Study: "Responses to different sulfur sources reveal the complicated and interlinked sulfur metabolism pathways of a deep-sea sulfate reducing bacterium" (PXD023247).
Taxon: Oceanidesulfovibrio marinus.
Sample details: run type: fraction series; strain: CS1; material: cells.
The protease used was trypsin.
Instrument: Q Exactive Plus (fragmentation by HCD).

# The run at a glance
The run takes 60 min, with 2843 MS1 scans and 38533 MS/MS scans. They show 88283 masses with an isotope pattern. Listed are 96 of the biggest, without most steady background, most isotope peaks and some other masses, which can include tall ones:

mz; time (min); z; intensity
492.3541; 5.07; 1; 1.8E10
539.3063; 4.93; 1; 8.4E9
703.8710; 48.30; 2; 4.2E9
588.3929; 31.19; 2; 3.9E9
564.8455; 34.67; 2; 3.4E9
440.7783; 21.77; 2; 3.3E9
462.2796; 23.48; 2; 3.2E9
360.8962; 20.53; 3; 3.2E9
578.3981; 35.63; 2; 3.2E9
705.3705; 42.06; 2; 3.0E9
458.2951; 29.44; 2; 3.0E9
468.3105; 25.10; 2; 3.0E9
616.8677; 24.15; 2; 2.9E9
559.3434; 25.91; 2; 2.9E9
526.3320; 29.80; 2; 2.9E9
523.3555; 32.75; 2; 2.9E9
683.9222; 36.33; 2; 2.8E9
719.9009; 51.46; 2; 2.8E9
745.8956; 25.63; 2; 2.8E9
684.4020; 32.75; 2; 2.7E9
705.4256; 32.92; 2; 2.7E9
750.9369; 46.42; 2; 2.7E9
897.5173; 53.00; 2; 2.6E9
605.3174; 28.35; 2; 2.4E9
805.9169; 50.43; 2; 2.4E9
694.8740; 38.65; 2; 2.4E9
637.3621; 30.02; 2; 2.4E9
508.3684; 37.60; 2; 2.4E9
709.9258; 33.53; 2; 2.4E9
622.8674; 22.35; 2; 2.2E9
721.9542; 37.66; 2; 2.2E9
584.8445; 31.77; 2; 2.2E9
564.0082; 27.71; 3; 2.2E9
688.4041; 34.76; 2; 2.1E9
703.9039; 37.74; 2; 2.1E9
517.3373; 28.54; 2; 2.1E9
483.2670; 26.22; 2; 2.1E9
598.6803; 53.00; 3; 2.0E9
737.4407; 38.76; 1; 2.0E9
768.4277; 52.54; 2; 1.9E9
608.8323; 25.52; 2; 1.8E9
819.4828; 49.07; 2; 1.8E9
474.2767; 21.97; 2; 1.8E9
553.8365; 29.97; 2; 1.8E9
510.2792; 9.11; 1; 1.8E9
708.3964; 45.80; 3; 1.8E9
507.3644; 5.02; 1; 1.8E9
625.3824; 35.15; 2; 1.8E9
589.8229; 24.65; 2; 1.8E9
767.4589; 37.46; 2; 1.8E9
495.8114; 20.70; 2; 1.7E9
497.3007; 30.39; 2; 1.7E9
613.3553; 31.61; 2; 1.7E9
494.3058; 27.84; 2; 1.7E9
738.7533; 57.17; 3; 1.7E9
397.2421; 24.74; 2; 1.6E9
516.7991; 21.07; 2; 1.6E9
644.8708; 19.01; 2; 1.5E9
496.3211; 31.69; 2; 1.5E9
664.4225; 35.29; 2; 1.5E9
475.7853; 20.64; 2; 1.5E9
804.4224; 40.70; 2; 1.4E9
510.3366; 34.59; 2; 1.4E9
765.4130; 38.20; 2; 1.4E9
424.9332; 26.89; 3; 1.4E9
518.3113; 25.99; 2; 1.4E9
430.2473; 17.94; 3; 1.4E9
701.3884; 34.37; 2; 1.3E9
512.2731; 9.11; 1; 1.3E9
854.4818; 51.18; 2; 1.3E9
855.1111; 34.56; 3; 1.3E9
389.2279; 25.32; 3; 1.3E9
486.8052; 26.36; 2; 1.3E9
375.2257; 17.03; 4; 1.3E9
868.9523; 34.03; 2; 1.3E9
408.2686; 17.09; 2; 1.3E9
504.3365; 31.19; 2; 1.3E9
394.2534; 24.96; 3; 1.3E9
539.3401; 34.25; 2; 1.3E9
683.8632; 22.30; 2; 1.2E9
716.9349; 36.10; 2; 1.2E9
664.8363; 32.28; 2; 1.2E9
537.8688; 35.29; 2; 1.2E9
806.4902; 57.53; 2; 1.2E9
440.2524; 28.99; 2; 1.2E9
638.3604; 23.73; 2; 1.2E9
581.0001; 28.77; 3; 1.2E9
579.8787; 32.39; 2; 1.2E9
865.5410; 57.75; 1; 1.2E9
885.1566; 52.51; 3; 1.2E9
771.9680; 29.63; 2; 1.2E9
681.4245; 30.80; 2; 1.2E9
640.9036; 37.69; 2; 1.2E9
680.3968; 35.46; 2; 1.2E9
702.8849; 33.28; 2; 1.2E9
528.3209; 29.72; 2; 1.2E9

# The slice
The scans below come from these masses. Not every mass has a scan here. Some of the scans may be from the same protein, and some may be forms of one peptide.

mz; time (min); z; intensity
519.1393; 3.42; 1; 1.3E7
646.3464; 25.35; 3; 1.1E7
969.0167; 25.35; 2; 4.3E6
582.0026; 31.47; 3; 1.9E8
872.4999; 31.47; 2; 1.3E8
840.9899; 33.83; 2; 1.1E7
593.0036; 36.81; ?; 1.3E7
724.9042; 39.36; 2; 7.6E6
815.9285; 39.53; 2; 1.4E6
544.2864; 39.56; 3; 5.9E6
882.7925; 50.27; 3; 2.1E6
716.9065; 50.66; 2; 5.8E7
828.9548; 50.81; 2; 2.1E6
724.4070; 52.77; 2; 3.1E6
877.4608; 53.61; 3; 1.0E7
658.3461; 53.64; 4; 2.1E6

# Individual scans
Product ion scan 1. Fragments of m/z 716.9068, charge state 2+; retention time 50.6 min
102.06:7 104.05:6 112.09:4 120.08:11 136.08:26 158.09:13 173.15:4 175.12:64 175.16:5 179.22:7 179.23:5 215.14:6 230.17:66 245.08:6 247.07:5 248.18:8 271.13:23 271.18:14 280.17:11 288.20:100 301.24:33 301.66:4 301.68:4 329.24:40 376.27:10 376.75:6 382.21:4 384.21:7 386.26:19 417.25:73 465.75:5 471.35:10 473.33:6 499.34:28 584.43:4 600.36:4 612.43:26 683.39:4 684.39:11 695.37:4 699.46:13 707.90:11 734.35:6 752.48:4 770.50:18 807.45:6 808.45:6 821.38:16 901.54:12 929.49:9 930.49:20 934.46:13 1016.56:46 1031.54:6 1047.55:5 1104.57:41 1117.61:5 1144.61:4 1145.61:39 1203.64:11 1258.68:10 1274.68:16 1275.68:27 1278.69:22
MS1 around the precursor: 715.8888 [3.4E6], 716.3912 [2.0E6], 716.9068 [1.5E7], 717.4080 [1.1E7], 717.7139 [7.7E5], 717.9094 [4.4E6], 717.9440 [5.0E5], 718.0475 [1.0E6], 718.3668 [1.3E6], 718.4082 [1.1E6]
Ranked matches:
1) [TMT6plex]-VGLLSAMDELR [very high]
Protein: Phosphoenolpyruvate synthase (DQK91_06945, A0A6P1ZK04)
Peak assignments:
102.06 7 imm E
104.05 6 imm M
112.09 4 imm R-17
120.08 11 unknown
136.08 26 unknown
158.09 13 y(1)-17
173.15 4 unknown
175.12 64 y(1)
175.16 5 unknown
179.22 7 unknown
179.23 5 unknown
215.14 6 unknown
230.17 66 cleaved tag
245.08 6 internal DE
247.07 5 internal MD
248.18 8 unknown
271.13 23 unknown
271.18 14 y(2)-17
280.17 11 unknown
288.20 100 y(2)
301.24 33 a(1)
301.66 4 unknown
301.68 4 unknown
329.24 40 b(1)
376.27 10 unknown
376.75 6 unknown
382.21 4 unknown
384.21 7 unknown
386.26 19 b(2)
417.25 73 y(3)
465.75 5 unknown
471.35 10 a(3)
473.33 6 unknown
499.34 28 b(3)
584.43 4 a(4)
600.36 4 unknown
612.43 26 b(4)
683.39 4 unknown
684.39 11 unknown
695.37 4 unknown
699.46 13 b(5)
707.90 11 precursor-18(2+)
734.35 6 y(6)
752.48 4 b(6)-18
770.50 18 b(6)
807.45 6 unknown
808.45 6 unknown
821.38 16 y(7)
901.54 12 b(7)
929.49 9 unknown
930.49 20 unknown
934.46 13 y(8)
1016.56 46 b(8)
1031.54 6 unknown
1047.55 5 y(9)
1104.57 41 y(10)
1117.61 5 a(9)
1144.61 4 unknown
1145.61 39 b(9)
1203.64 11 unknown
1258.68 10 b(10)
1274.68 16 unknown
1275.68 27 unknown
1278.69 22 unknown

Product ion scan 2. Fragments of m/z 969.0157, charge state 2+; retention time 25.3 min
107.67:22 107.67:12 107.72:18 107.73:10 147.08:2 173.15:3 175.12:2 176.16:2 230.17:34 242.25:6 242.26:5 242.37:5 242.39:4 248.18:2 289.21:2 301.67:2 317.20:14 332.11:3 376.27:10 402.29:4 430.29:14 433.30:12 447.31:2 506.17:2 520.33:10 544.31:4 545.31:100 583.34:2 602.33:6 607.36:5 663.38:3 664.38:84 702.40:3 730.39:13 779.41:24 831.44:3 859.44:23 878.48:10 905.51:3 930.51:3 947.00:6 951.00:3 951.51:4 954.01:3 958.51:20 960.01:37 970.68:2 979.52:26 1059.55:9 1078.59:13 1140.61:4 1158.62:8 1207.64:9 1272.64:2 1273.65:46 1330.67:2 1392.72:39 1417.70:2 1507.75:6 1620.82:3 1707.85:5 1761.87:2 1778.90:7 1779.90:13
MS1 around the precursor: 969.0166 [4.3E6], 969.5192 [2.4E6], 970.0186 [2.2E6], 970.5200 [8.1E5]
Ranked matches:
1) [TMT6plex]-SLDGQEVTVDGSSGK[TMT6plex] [very high]
Protein: Phosphoenolpyruvate synthase (DQK91_06945, A0A6P1ZK04)
Peak assignments:
107.67 22 unknown
107.67 12 unknown
107.72 18 unknown
107.73 10 unknown
147.08 2 unknown
173.15 3 unknown
175.12 2 unknown
176.16 2 unknown
230.17 34 cleaved tag
242.25 6 unknown
242.26 5 unknown
242.37 5 unknown
242.39 4 unknown
248.18 2 unknown
289.21 2 a(1)
301.67 2 unknown
317.20 14 b(1)
332.11 3 unknown
376.27 10 y(1)
402.29 4 a(2)
430.29 14 b(2)
433.30 12 y(2)
447.31 2 unknown
506.17 2 unknown
520.33 10 y(3)
544.31 4 unknown
545.31 100 b(3)
583.34 2 unknown
602.33 6 b(4)
607.36 5 y(4)
663.38 3 unknown
664.38 84 y(5)
702.40 3 a(5)
730.39 13 b(5)
779.41 24 y(6)
831.44 3 a(6)
859.44 23 b(6)
878.48 10 y(7)
905.51 3 unknown
930.51 3 a(7)
947.00 6 unknown
951.00 3 unknown
951.51 4 unknown
954.01 3 unknown
958.51 20 b(7)
960.01 37 precursor-18(2+)
970.68 2 unknown
979.52 26 y(8)
1059.55 9 b(8)
1078.59 13 y(9)
1140.61 4 b(9)-18
1158.62 8 b(9)
1207.64 9 y(10)
1272.64 2 unknown
1273.65 46 b(10)
1330.67 2 b(11)
1392.72 39 y(12)
1417.70 2 b(12)
1507.75 6 y(13)
1620.82 3 y(14)
1707.85 5 unknown
1761.87 2 unknown
1778.90 7 unknown
1779.90 13 unknown

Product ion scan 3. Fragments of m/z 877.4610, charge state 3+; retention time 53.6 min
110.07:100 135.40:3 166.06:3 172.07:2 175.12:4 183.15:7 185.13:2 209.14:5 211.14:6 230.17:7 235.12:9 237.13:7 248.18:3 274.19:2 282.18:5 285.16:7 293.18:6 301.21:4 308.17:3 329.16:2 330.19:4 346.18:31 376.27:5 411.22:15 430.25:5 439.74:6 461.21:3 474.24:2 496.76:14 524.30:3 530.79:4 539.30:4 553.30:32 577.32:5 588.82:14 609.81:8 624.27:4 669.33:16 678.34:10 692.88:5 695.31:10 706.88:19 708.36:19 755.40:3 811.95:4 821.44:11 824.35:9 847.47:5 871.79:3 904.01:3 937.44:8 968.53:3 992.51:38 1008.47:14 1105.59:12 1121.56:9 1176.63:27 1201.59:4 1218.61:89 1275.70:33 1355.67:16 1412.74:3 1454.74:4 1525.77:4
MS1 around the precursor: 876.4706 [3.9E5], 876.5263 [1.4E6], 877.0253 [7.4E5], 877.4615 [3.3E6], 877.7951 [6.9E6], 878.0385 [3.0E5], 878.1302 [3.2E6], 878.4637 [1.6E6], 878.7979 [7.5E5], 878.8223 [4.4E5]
Ranked matches:
1) [TMT6plex]-AEFMLGNIAVHPLALEAYDNGR [very high]
Protein: Phosphoenolpyruvate synthase (DQK91_06945, A0A6P1ZK04)
Peak assignments:
110.07 100 imm H
135.40 3 unknown
166.06 3 unknown
172.07 2 internal GN
175.12 4 y(1)
183.15 7 internal PL-28
185.13 2 internal IA
209.14 5 internal VH-28
211.14 6 internal PL
230.17 7 cleaved tag
235.12 9 internal HP
237.13 7 internal VH
248.18 3 unknown
274.19 2 unknown
282.18 5 internal PLA
285.16 7 internal LGN
293.18 6 unknown
301.21 4 b(1)
308.17 3 internal AVH
329.16 2 y(3)-17
330.19 4 unknown
346.18 31 y(3)
376.27 5 unknown
411.22 15 unknown
430.25 5 b(2)
439.74 6 unknown
461.21 3 y(4)
474.24 2 unknown
496.76 14 unknown
524.30 3 internal PLALE
530.79 4 unknown
539.30 4 unknown
553.30 32 unknown
577.32 5 b(3)
588.82 14 unknown
609.81 8 y(11)(2+)
624.27 4 y(5)
669.33 16 y(12)-18(2+)
678.34 10 y(12)(2+)
692.88 5 unknown
695.31 10 y(6)
706.88 19 b(11)(2+)
708.36 19 b(4)
755.40 3 b(12)(2+)
811.95 4 b(13)(2+)
821.44 11 b(5)
824.35 9 y(7)
847.47 5 b(14)(2+)
871.79 3 precursor-17(3+)
904.01 3 b(15)(2+)
937.44 8 y(8)
968.53 3 b(16)(2+)
992.51 38 b(7)
1008.47 14 y(9)
1105.59 12 b(8)
1121.56 9 y(10)
1176.63 27 b(9)
1201.59 4 y(11)-17
1218.61 89 y(11)
1275.70 33 b(10)
1355.67 16 y(12)
1412.74 3 b(11)
1454.74 4 y(13)
1525.77 4 y(14)

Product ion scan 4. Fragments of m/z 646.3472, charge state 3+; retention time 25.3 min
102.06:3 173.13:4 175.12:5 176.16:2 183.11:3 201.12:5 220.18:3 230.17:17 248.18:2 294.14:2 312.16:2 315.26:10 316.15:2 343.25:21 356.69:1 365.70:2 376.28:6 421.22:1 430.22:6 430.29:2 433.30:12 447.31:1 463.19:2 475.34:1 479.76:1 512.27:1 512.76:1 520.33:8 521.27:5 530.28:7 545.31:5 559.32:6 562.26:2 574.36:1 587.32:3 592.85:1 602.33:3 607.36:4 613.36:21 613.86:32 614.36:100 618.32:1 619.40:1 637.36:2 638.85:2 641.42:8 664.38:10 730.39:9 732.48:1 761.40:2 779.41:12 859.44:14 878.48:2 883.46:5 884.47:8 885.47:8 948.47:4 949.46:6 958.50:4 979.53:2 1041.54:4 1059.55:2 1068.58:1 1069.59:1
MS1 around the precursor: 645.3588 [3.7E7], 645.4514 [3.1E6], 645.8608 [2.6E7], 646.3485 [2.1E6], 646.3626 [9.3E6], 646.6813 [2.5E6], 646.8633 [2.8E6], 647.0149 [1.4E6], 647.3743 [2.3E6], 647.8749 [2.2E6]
Same neutral mass as scan 2, at another charge and at about the same time. Shared peaks include that scan's y(1), y(2), y(3), y(4), y(5), y(6), y(7) and y(8).
Ranked matches:
1) [TMT6plex]-SLDGQEVTVDGSSGK[TMT6plex] [very high]
Protein: Phosphoenolpyruvate synthase (DQK91_06945, A0A6P1ZK04)
Peak assignments:
102.06 3 imm E
173.13 4 unknown
175.12 5 unknown
176.16 2 unknown
183.11 3 unknown
201.12 5 unknown
220.18 3 unknown
230.17 17 cleaved tag
248.18 2 unknown
294.14 2 unknown
312.16 2 unknown
315.26 10 unknown
316.15 2 internal TVD
343.25 21 unknown
356.69 1 unknown
365.70 2 unknown
376.28 6 y(1)
421.22 1 unknown
430.22 6 unknown
430.29 2 b(2)
433.30 12 y(2)
447.31 1 unknown
463.19 2 unknown
475.34 1 unknown
479.76 1 unknown
512.27 1 unknown
512.76 1 unknown
520.33 8 y(3)
521.27 5 unknown
530.28 7 unknown
545.31 5 b(3)
559.32 6 unknown
562.26 2 unknown
574.36 1 unknown
587.32 3 unknown
592.85 1 unknown
602.33 3 b(4)
607.36 4 y(4)
613.36 21 unknown
613.86 32 unknown
614.36 100 unknown
618.32 1 unknown
619.40 1 unknown
637.36 2 unknown
638.85 2 unknown
641.42 8 unknown
664.38 10 y(5)
730.39 9 b(5)
732.48 1 unknown
761.40 2 y(6)-18
779.41 12 y(6)
859.44 14 b(6)
878.48 2 y(7)
883.46 5 unknown
884.47 8 unknown
885.47 8 unknown
948.47 4 unknown
949.46 6 unknown
958.50 4 b(7)
979.53 2 y(8)
1041.54 4 b(8)-18
1059.55 2 b(8)
1068.58 1 unknown
1069.59 1 unknown

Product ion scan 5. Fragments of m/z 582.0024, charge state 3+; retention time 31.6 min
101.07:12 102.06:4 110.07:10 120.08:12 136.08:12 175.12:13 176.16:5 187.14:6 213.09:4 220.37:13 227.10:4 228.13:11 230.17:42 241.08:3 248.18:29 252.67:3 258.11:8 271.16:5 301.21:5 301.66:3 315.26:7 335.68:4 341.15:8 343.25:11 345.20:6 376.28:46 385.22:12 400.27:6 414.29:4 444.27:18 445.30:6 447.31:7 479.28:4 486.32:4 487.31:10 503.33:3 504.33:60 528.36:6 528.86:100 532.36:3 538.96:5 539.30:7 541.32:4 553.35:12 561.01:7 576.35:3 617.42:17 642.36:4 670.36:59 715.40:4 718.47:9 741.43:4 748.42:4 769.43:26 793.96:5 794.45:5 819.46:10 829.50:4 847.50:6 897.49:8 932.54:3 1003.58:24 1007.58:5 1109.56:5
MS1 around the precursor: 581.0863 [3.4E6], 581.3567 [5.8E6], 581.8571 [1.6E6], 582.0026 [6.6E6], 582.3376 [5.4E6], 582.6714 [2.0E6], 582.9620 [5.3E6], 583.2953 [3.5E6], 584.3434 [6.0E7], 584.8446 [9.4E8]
Ranked matches:
1) [TMT6plex]-DVPEVQETIQK[TMT6plex] [very high]
Protein: Phosphoenolpyruvate synthase (DQK91_06945, A0A6P1ZK04)
Peak assignments:
101.07 12 imm Q
102.06 4 imm E
110.07 10 unknown
120.08 12 unknown
136.08 12 unknown
175.12 13 unknown
176.16 5 unknown
187.14 6 unknown
213.09 4 unknown
220.37 13 unknown
227.10 4 unknown
228.13 11 unknown
230.17 42 cleaved tag
241.08 3 unknown
248.18 29 unknown
252.67 3 y(2)(2+)
258.11 8 unknown
271.16 5 unknown
301.21 5 unknown
301.66 3 unknown
315.26 7 unknown
335.68 4 unknown
341.15 8 unknown
343.25 11 unknown
345.20 6 b(1)
376.28 46 y(1)
385.22 12 unknown
400.27 6 unknown
414.29 4 unknown
444.27 18 b(2)
445.30 6 unknown
447.31 7 unknown
479.28 4 y(6)-18(2+)
486.32 4 y(2)-18
487.31 10 y(2)-17
503.33 3 unknown
504.33 60 y(2)
528.36 6 unknown
528.86 100 unknown
532.36 3 unknown
538.96 5 unknown
539.30 7 unknown
541.32 4 b(3)
553.35 12 unknown
561.01 7 unknown
576.35 3 unknown
617.42 17 y(3)
642.36 4 a(4)
670.36 59 b(4)
715.40 4 unknown
718.47 9 y(4)
741.43 4 a(5)
748.42 4 unknown
769.43 26 b(5)
793.96 5 unknown
794.45 5 unknown
819.46 10 unknown
829.50 4 y(5)-18
847.50 6 y(5)
897.49 8 b(6)
932.54 3 unknown
1003.58 24 unknown
1007.58 5 unknown
1109.56 5 b(8)-18

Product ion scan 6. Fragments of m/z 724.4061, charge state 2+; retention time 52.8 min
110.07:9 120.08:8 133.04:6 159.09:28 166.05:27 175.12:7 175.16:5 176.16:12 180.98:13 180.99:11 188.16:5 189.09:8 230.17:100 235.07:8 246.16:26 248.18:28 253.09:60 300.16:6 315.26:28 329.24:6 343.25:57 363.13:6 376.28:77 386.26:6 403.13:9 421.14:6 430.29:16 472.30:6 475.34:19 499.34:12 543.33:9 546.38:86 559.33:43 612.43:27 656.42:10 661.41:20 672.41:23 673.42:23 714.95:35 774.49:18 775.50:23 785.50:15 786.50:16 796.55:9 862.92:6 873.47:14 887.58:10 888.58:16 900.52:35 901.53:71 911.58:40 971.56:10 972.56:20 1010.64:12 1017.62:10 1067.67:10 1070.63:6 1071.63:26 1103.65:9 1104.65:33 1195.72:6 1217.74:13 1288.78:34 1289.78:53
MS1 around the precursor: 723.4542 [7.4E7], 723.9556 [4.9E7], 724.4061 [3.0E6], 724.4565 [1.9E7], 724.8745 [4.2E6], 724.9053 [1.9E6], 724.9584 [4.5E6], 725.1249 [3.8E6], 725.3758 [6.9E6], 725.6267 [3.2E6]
Ranked matches:
1) [TMT6plex]-VGLILADVGQSM[Oxidation] [very high]
Protein: Phosphoenolpyruvate synthase (DQK91_06945, A0A6P1ZK04)
Peak assignments:
110.07 9 unknown
120.08 8 unknown
133.04 6 unknown
159.09 28 unknown
166.05 27 y(1)
175.12 7 unknown
175.16 5 unknown
176.16 12 unknown
180.98 13 unknown
180.99 11 unknown
188.16 5 unknown
189.09 8 y(2)-64
230.17 100 cleaved tag
235.07 8 y(2)-18
246.16 26 unknown
248.18 28 unknown
253.09 60 y(2)
300.16 6 unknown
315.26 28 unknown
329.24 6 b(1)
343.25 57 unknown
363.13 6 y(3)-18
376.28 77 unknown
386.26 6 b(2)
403.13 9 unknown
421.14 6 y(4)-17
430.29 16 unknown
472.30 6 unknown
475.34 19 unknown
499.34 12 b(3)
543.33 9 unknown
546.38 86 unknown
559.33 43 unknown
612.43 27 b(4)
656.42 10 unknown
661.41 20 unknown
672.41 23 unknown
673.42 23 unknown
714.95 35 unknown
774.49 18 unknown
775.50 23 unknown
785.50 15 unknown
786.50 16 unknown
796.55 9 b(6)
862.92 6 unknown
873.47 14 unknown
887.58 10 unknown
888.58 16 unknown
900.52 35 unknown
901.53 71 unknown
911.58 40 b(7)
971.56 10 unknown
972.56 20 unknown
1010.64 12 b(8)
1017.62 10 unknown
1067.67 10 b(9)
1070.63 6 unknown
1071.63 26 unknown
1103.65 9 unknown
1104.65 33 unknown
1195.72 6 b(10)
1217.74 13 unknown
1288.78 34 unknown
1289.78 53 unknown

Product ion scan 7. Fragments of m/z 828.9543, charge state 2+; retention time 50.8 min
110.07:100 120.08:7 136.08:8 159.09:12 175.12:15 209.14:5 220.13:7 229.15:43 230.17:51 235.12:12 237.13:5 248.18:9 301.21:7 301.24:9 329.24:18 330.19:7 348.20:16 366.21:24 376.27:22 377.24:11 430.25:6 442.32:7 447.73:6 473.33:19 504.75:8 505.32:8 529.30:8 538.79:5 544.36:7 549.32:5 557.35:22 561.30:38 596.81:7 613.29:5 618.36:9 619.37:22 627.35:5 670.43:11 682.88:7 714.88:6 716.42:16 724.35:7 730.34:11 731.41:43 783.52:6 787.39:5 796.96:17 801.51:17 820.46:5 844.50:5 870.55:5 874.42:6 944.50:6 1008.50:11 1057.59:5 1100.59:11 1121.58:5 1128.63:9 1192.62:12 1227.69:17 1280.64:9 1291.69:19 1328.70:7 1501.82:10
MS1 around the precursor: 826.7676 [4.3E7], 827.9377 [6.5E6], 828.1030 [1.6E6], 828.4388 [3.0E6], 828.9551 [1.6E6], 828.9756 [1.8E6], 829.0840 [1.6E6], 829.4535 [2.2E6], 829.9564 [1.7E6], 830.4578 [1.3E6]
Ranked matches:
1) [TMT6plex]-AEFM[Oxidation]LGNIAVHPL [very high]
Protein: Phosphoenolpyruvate synthase (DQK91_06945, A0A6P1ZK04)
Peak assignments:
110.07 100 imm H
120.08 7 imm F
136.08 8 unknown
159.09 12 unknown
175.12 15 unknown
209.14 5 unknown
220.13 7 unknown
229.15 43 y(2)
230.17 51 cleaved tag
235.12 12 unknown
237.13 5 unknown
248.18 9 unknown
301.21 7 b(1)
301.24 9 unknown
329.24 18 unknown
330.19 7 unknown
348.20 16 y(3)-18
366.21 24 y(3)
376.27 22 unknown
377.24 11 unknown
430.25 6 b(2)
442.32 7 unknown
447.73 6 unknown
473.33 19 unknown
504.75 8 unknown
505.32 8 unknown
529.30 8 unknown
538.79 5 unknown
544.36 7 unknown
549.32 5 a(3)
557.35 22 unknown
561.30 38 unknown
596.81 7 unknown
613.29 5 unknown
618.36 9 unknown
619.37 22 unknown
627.35 5 unknown
670.43 11 unknown
682.88 7 unknown
714.88 6 b(11)(2+)
716.42 16 unknown
724.35 7 b(4)
730.34 11 unknown
731.41 43 unknown
783.52 6 unknown
787.39 5 unknown
796.96 17 precursor-64(2+)
801.51 17 unknown
820.46 5 y(8)
844.50 5 unknown
870.55 5 unknown
874.42 6 unknown
944.50 6 b(7)-64
1008.50 11 b(7)
1057.59 5 b(8)-64
1100.59 11 unknown
1121.58 5 b(8)
1128.63 9 b(9)-64
1192.62 12 b(9)
1227.69 17 b(10)-64
1280.64 9 unknown
1291.69 19 b(10)
1328.70 7 unknown
1501.82 10 unknown

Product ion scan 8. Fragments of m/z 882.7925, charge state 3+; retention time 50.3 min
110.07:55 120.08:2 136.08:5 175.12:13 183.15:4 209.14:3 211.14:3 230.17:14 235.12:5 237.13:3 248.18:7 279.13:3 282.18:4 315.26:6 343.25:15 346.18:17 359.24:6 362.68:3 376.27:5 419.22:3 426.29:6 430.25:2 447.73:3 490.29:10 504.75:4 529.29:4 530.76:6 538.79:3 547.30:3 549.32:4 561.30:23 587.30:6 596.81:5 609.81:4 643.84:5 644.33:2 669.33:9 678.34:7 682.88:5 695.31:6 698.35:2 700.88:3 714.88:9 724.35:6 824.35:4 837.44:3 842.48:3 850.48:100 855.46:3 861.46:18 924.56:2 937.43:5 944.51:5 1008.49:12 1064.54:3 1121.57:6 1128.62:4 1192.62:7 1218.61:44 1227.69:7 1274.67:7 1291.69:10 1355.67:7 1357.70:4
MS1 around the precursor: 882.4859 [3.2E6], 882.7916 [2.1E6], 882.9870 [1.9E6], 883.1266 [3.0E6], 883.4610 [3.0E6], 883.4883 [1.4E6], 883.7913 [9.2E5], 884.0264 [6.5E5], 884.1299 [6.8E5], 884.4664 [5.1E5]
Compared with scan 3, the neutral mass is about 15.99 Da heavier. Recurring here: scan 3's y(3), y(6), y(7), y(8), y(11), y(11)(2+), y(12) and y(12)(2+). Shifted by that mass, divided by the ion's charge: scan 3's b(4) to 724.35, b(5) to 837.44, b(9) to 1192.62, b(10) to 1291.69, b(11)(2+) to 714.88.
Ranked matches:
1) [TMT6plex]-AEFM[Oxidation]LGNIAVHPLALEAYDNGR [very high]
Protein: Phosphoenolpyruvate synthase (DQK91_06945, A0A6P1ZK04)
Peak assignments:
110.07 55 imm H
120.08 2 imm F
136.08 5 imm Y
175.12 13 y(1)
183.15 4 internal PL-28
209.14 3 internal VH-28
211.14 3 internal PL
230.17 14 cleaved tag
235.12 5 internal HP
237.13 3 internal VH
248.18 7 unknown
279.13 3 unknown
282.18 4 internal PLA
315.26 6 unknown
343.25 15 unknown
346.18 17 y(3)
359.24 6 unknown
362.68 3 unknown
376.27 5 unknown
419.22 3 unknown
426.29 6 unknown
430.25 2 b(2)
447.73 3 unknown
490.29 10 unknown
504.75 4 unknown
529.29 4 unknown
530.76 6 unknown
538.79 3 unknown
547.30 3 unknown
549.32 4 a(3)
561.30 23 unknown
587.30 6 unknown
596.81 5 unknown
609.81 4 y(11)(2+)
643.84 5 unknown
644.33 2 unknown
669.33 9 y(12)-18(2+)
678.34 7 y(12)(2+)
682.88 5 unknown
695.31 6 y(6)
698.35 2 unknown
700.88 3 unknown
714.88 9 b(11)(2+)
724.35 6 b(4)
824.35 4 y(7)
837.44 3 b(5)
842.48 3 unknown
850.48 100 unknown
855.46 3 b(14)(2+)
861.46 18 precursor-64(3+)
924.56 2 unknown
937.43 5 y(8)
944.51 5 b(7)-64
1008.49 12 unknown
1064.54 3 unknown
1121.57 6 unknown
1128.62 4 b(9)-64
1192.62 7 b(9)
1218.61 44 y(11)
1227.69 7 b(10)-64
1274.67 7 b(10)-17
1291.69 10 b(10)
1355.67 7 y(12)
1357.70 4 unknown

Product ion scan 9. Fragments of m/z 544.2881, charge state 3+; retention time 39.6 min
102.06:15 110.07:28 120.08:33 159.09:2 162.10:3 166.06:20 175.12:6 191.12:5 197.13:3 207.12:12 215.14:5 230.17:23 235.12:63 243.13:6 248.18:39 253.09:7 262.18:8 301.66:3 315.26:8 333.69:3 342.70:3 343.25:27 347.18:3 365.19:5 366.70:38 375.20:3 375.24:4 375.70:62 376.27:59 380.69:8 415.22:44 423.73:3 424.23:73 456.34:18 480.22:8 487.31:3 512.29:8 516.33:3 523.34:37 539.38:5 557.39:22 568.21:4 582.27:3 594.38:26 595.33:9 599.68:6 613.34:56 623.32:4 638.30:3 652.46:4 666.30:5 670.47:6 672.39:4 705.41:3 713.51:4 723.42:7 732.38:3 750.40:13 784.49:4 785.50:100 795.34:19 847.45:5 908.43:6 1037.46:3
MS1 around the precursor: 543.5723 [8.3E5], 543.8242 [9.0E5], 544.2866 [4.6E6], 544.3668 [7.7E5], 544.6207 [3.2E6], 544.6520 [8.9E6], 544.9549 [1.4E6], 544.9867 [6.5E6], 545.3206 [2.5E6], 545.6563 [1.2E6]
Ranked matches:
1) NIHDWELEAFK[TMT6plex] [very high]
Protein: Phosphoenolpyruvate synthase (DQK91_06945, A0A6P1ZK04)
Peak assignments:
102.06 15 imm E
110.07 28 imm H
120.08 33 imm F
159.09 2 imm W
162.10 3 unknown
166.06 20 unknown
175.12 6 unknown
191.12 5 unknown
197.13 3 unknown
207.12 12 unknown
215.14 5 unknown
230.17 23 cleaved tag
235.12 63 unknown
243.13 6 unknown
248.18 39 unknown
253.09 7 unknown
262.18 8 y(2)(2+)
301.66 3 unknown
315.26 8 unknown
333.69 3 unknown
342.70 3 unknown
343.25 27 unknown
347.18 3 b(3)-18
365.19 5 b(3)
366.70 38 unknown
375.20 3 unknown
375.24 4 unknown
375.70 62 unknown
376.27 59 y(1)
380.69 8 unknown
415.22 44 unknown
423.73 3 unknown
424.23 73 unknown
456.34 18 unknown
480.22 8 b(4)
487.31 3 unknown
512.29 8 unknown
516.33 3 unknown
523.34 37 y(2)
539.38 5 unknown
557.39 22 unknown
568.21 4 internal HDWE
582.27 3 unknown
594.38 26 y(3)
595.33 9 unknown
599.68 6 unknown
613.34 56 unknown
623.32 4 unknown
638.30 3 a(5)
652.46 4 unknown
666.30 5 b(5)
670.47 6 unknown
672.39 4 unknown
705.41 3 y(4)-18
713.51 4 unknown
723.42 7 y(4)
732.38 3 unknown
750.40 13 unknown
784.49 4 unknown
785.50 100 unknown
795.34 19 b(6)
847.45 5 unknown
908.43 6 b(7)
1037.46 3 b(8)

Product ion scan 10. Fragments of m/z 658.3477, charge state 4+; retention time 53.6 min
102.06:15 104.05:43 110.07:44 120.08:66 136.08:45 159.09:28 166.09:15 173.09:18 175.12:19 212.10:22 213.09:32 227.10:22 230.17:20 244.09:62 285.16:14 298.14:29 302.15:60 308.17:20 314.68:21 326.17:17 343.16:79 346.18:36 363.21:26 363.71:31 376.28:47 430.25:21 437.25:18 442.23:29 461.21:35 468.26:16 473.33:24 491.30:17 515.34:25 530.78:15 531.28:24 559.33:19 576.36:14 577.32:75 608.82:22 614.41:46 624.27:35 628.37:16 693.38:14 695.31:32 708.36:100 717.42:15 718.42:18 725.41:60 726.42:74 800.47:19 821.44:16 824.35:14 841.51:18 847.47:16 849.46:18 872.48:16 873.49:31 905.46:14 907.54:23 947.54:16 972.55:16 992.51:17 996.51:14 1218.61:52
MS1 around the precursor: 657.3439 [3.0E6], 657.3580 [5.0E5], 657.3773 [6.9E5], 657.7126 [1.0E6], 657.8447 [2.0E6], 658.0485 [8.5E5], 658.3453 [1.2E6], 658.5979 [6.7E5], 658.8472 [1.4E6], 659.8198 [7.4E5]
Same neutral mass as scan 3, in a different charge state and at about the same time. Recurring here: scan 3's b(14)(2+), y(1), y(3), y(4), y(5), y(6), y(7) and y(11).
Ranked matches:
1) [TMT6plex]-AEFMLGNIAVHPLALEAYDNGR [very high]
Protein: Phosphoenolpyruvate synthase (DQK91_06945, A0A6P1ZK04)
Peak assignments:
102.06 15 imm E
104.05 43 imm M
110.07 44 imm H
120.08 66 imm F
136.08 45 imm Y
159.09 28 unknown
166.09 15 unknown
173.09 18 unknown
175.12 19 y(1)
212.10 22 unknown
213.09 32 unknown
227.10 22 unknown
230.17 20 cleaved tag
244.09 62 unknown
285.16 14 internal LGN
298.14 29 unknown
302.15 60 unknown
308.17 20 internal AVH
314.68 21 unknown
326.17 17 unknown
343.16 79 unknown
346.18 36 y(3)
363.21 26 unknown
363.71 31 unknown
376.28 47 unknown
430.25 21 b(2)
437.25 18 unknown
442.23 29 unknown
461.21 35 y(4)
468.26 16 unknown
473.33 24 unknown
491.30 17 unknown
515.34 25 unknown
530.78 15 unknown
531.28 24 unknown
559.33 19 unknown
576.36 14 unknown
577.32 75 b(3)
608.82 22 unknown
614.41 46 unknown
624.27 35 y(5)
628.37 16 unknown
693.38 14 unknown
695.31 32 y(6)
708.36 100 b(4)
717.42 15 unknown
718.42 18 unknown
725.41 60 unknown
726.42 74 unknown
800.47 19 unknown
821.44 16 b(5)
824.35 14 y(7)
841.51 18 unknown
847.47 16 b(14)(2+)
849.46 18 unknown
872.48 16 unknown
873.49 31 unknown
905.46 14 y(17)(2+)
907.54 23 unknown
947.54 16 unknown
972.55 16 unknown
992.51 17 b(7)
996.51 14 unknown
1218.61 52 y(11)

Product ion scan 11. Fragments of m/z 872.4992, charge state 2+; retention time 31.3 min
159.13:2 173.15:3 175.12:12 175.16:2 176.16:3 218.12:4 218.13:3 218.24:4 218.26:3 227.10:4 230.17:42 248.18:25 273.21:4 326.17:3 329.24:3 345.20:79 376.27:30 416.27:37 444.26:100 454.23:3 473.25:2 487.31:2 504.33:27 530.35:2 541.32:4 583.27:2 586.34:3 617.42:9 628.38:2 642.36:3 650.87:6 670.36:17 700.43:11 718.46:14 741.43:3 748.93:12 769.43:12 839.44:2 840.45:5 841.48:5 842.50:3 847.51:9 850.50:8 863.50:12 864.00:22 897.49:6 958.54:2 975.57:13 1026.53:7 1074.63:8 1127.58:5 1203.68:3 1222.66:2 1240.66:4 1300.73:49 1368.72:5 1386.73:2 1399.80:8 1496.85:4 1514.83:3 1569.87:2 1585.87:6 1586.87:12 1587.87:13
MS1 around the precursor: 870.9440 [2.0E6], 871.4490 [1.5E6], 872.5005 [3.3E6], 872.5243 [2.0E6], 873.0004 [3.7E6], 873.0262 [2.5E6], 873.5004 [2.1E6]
The same neutral mass as scan 5, at another charge and at about the same time. Shared peaks include that scan's b(4), b(5), b(6), y(1), y(2), y(3), y(4) and y(5).
Ranked matches:
1) [TMT6plex]-DVPEVQETIQK[TMT6plex] [very high]
Protein: Phosphoenolpyruvate synthase (DQK91_06945, A0A6P1ZK04)
Peak assignments:
159.13 2 unknown
173.15 3 unknown
175.12 12 unknown
175.16 2 unknown
176.16 3 unknown
218.12 4 unknown
218.13 3 unknown
218.24 4 unknown
218.26 3 unknown
227.10 4 internal PE
230.17 42 cleaved tag
248.18 25 unknown
273.21 4 unknown
326.17 3 internal VPE
329.24 3 unknown
345.20 79 b(1)
376.27 30 y(1)
416.27 37 a(2)
444.26 100 b(2)
454.23 3 internal PEVQ
473.25 2 unknown
487.31 2 y(2)-17
504.33 27 y(2)
530.35 2 unknown
541.32 4 b(3)
583.27 2 internal PEVQE
586.34 3 unknown
617.42 9 y(3)
628.38 2 unknown
642.36 3 a(4)
650.87 6 y(9)(2+)
670.36 17 b(4)
700.43 11 unknown
718.46 14 y(4)
741.43 3 a(5)
748.93 12 unknown
769.43 12 b(5)
839.44 2 unknown
840.45 5 unknown
841.48 5 unknown
842.50 3 unknown
847.51 9 y(5)
850.50 8 unknown
863.50 12 precursor-18(2+)
864.00 22 precursor-18(2+) isotope
897.49 6 b(6)
958.54 2 y(6)-17
975.57 13 y(6)
1026.53 7 b(7)
1074.63 8 y(7)
1127.58 5 b(8)
1203.68 3 y(8)
1222.66 2 b(9)-18
1240.66 4 b(9)
1300.73 49 y(9)
1368.72 5 b(10)
1386.73 2 unknown
1399.80 8 y(10)
1496.85 4 unknown
1514.83 3 unknown
1569.87 2 unknown
1585.87 6 unknown
1586.87 12 unknown
1587.87 13 unknown

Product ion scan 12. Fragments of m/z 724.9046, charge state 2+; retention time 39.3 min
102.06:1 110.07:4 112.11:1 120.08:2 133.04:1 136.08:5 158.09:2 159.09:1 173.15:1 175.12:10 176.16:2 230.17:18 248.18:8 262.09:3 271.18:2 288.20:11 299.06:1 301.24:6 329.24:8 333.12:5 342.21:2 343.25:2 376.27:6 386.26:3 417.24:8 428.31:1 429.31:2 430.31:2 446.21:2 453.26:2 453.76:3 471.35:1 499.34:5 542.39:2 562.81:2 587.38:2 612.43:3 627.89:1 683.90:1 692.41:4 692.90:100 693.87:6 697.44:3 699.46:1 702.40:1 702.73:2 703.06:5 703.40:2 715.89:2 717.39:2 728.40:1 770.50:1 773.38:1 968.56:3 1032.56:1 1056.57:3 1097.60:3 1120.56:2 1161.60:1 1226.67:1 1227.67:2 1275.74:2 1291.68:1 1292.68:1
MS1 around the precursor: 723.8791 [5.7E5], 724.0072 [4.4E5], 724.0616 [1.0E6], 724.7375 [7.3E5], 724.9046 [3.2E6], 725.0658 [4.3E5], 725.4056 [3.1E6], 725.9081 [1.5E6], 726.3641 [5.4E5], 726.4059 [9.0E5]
Relative to scan 1, this peptide measures about 16.00 Da heavier. Recurring here: that scan's b(2), b(3), b(4), b(5), b(6), y(1), y(2) and y(3). Shifted by that mass: scan 1's b(8) to 1032.56, b(9) to 1161.60, y(10) to 1120.56.
Ranked matches:
1) [TMT6plex]-VGLLSAM[Oxidation]DELR [very high]
Protein: Phosphoenolpyruvate synthase (DQK91_06945, A0A6P1ZK04)
Peak assignments:
102.06 1 imm E
110.07 4 unknown
112.11 1 unknown
120.08 2 unknown
133.04 1 unknown
136.08 5 unknown
158.09 2 y(1)-17
159.09 1 unknown
173.15 1 unknown
175.12 10 y(1)
176.16 2 unknown
230.17 18 cleaved tag
248.18 8 unknown
262.09 3 unknown
271.18 2 y(2)-17
288.20 11 y(2)
299.06 1 unknown
301.24 6 a(1)
329.24 8 b(1)
333.12 5 unknown
342.21 2 unknown
343.25 2 unknown
376.27 6 unknown
386.26 3 b(2)
417.24 8 y(3)
428.31 1 unknown
429.31 2 unknown
430.31 2 unknown
446.21 2 unknown
453.26 2 unknown
453.76 3 unknown
471.35 1 a(3)
499.34 5 b(3)
542.39 2 unknown
562.81 2 unknown
587.38 2 unknown
612.43 3 b(4)
627.89 1 unknown
683.90 1 unknown
692.41 4 unknown
692.90 100 precursor-64(2+)
693.87 6 unknown
697.44 3 unknown
699.46 1 b(5)
702.40 1 unknown
702.73 2 unknown
703.06 5 unknown
703.40 2 unknown
715.89 2 precursor-18(2+)
717.39 2 unknown
728.40 1 unknown
770.50 1 b(6)
773.38 1 y(7)-64
968.56 3 b(8)-64
1032.56 1 b(8)
1056.57 3 y(10)-64
1097.60 3 b(9)-64
1120.56 2 y(10)
1161.60 1 b(9)
1226.67 1 unknown
1227.67 2 unknown
1275.74 2 unknown
1291.68 1 unknown
1292.68 1 unknown

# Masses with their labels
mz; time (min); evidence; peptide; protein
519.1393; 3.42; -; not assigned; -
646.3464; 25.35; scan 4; [TMT6plex]-SLDGQEVTVDGSSGK[TMT6plex]; Phosphoenolpyruvate synthase (A0A6P1ZK04)
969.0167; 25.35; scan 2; [TMT6plex]-SLDGQEVTVDGSSGK[TMT6plex]; Phosphoenolpyruvate synthase (A0A6P1ZK04)
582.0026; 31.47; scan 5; [TMT6plex]-DVPEVQETIQK[TMT6plex]; Phosphoenolpyruvate synthase (A0A6P1ZK04)
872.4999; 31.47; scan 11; [TMT6plex]-DVPEVQETIQK[TMT6plex]; Phosphoenolpyruvate synthase (A0A6P1ZK04)
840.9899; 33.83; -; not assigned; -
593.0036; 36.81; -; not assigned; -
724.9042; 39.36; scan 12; [TMT6plex]-VGLLSAM[Oxidation]DELR; Phosphoenolpyruvate synthase (A0A6P1ZK04)
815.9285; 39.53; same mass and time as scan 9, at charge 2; NIHDWELEAFK[TMT6plex]; Phosphoenolpyruvate synthase (A0A6P1ZK04)
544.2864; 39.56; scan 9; NIHDWELEAFK[TMT6plex]; Phosphoenolpyruvate synthase (A0A6P1ZK04)
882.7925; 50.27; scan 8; [TMT6plex]-AEFM[Oxidation]LGNIAVHPLALEAYDNGR; Phosphoenolpyruvate synthase (A0A6P1ZK04)
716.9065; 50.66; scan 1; [TMT6plex]-VGLLSAMDELR; Phosphoenolpyruvate synthase (A0A6P1ZK04)
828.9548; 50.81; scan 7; [TMT6plex]-AEFM[Oxidation]LGNIAVHPL; Phosphoenolpyruvate synthase (A0A6P1ZK04)
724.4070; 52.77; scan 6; [TMT6plex]-VGLILADVGQSM[Oxidation]; Phosphoenolpyruvate synthase (A0A6P1ZK04)
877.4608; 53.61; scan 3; [TMT6plex]-AEFMLGNIAVHPLALEAYDNGR; Phosphoenolpyruvate synthase (A0A6P1ZK04)
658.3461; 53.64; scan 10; [TMT6plex]-AEFMLGNIAVHPLALEAYDNGR; Phosphoenolpyruvate synthase (A0A6P1ZK04)

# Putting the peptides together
- Scans 1, 2, 3, 4, 5, 6, 7, 8, 9, 10, 11 and 12: 7 peptides of Phosphoenolpyruvate synthase (DQK91_06945, A0A6P1ZK04). These scans cover residues 561-575, 602-613, 631-652, 794-804, 816-826 and 906-916 of its 1201 residues.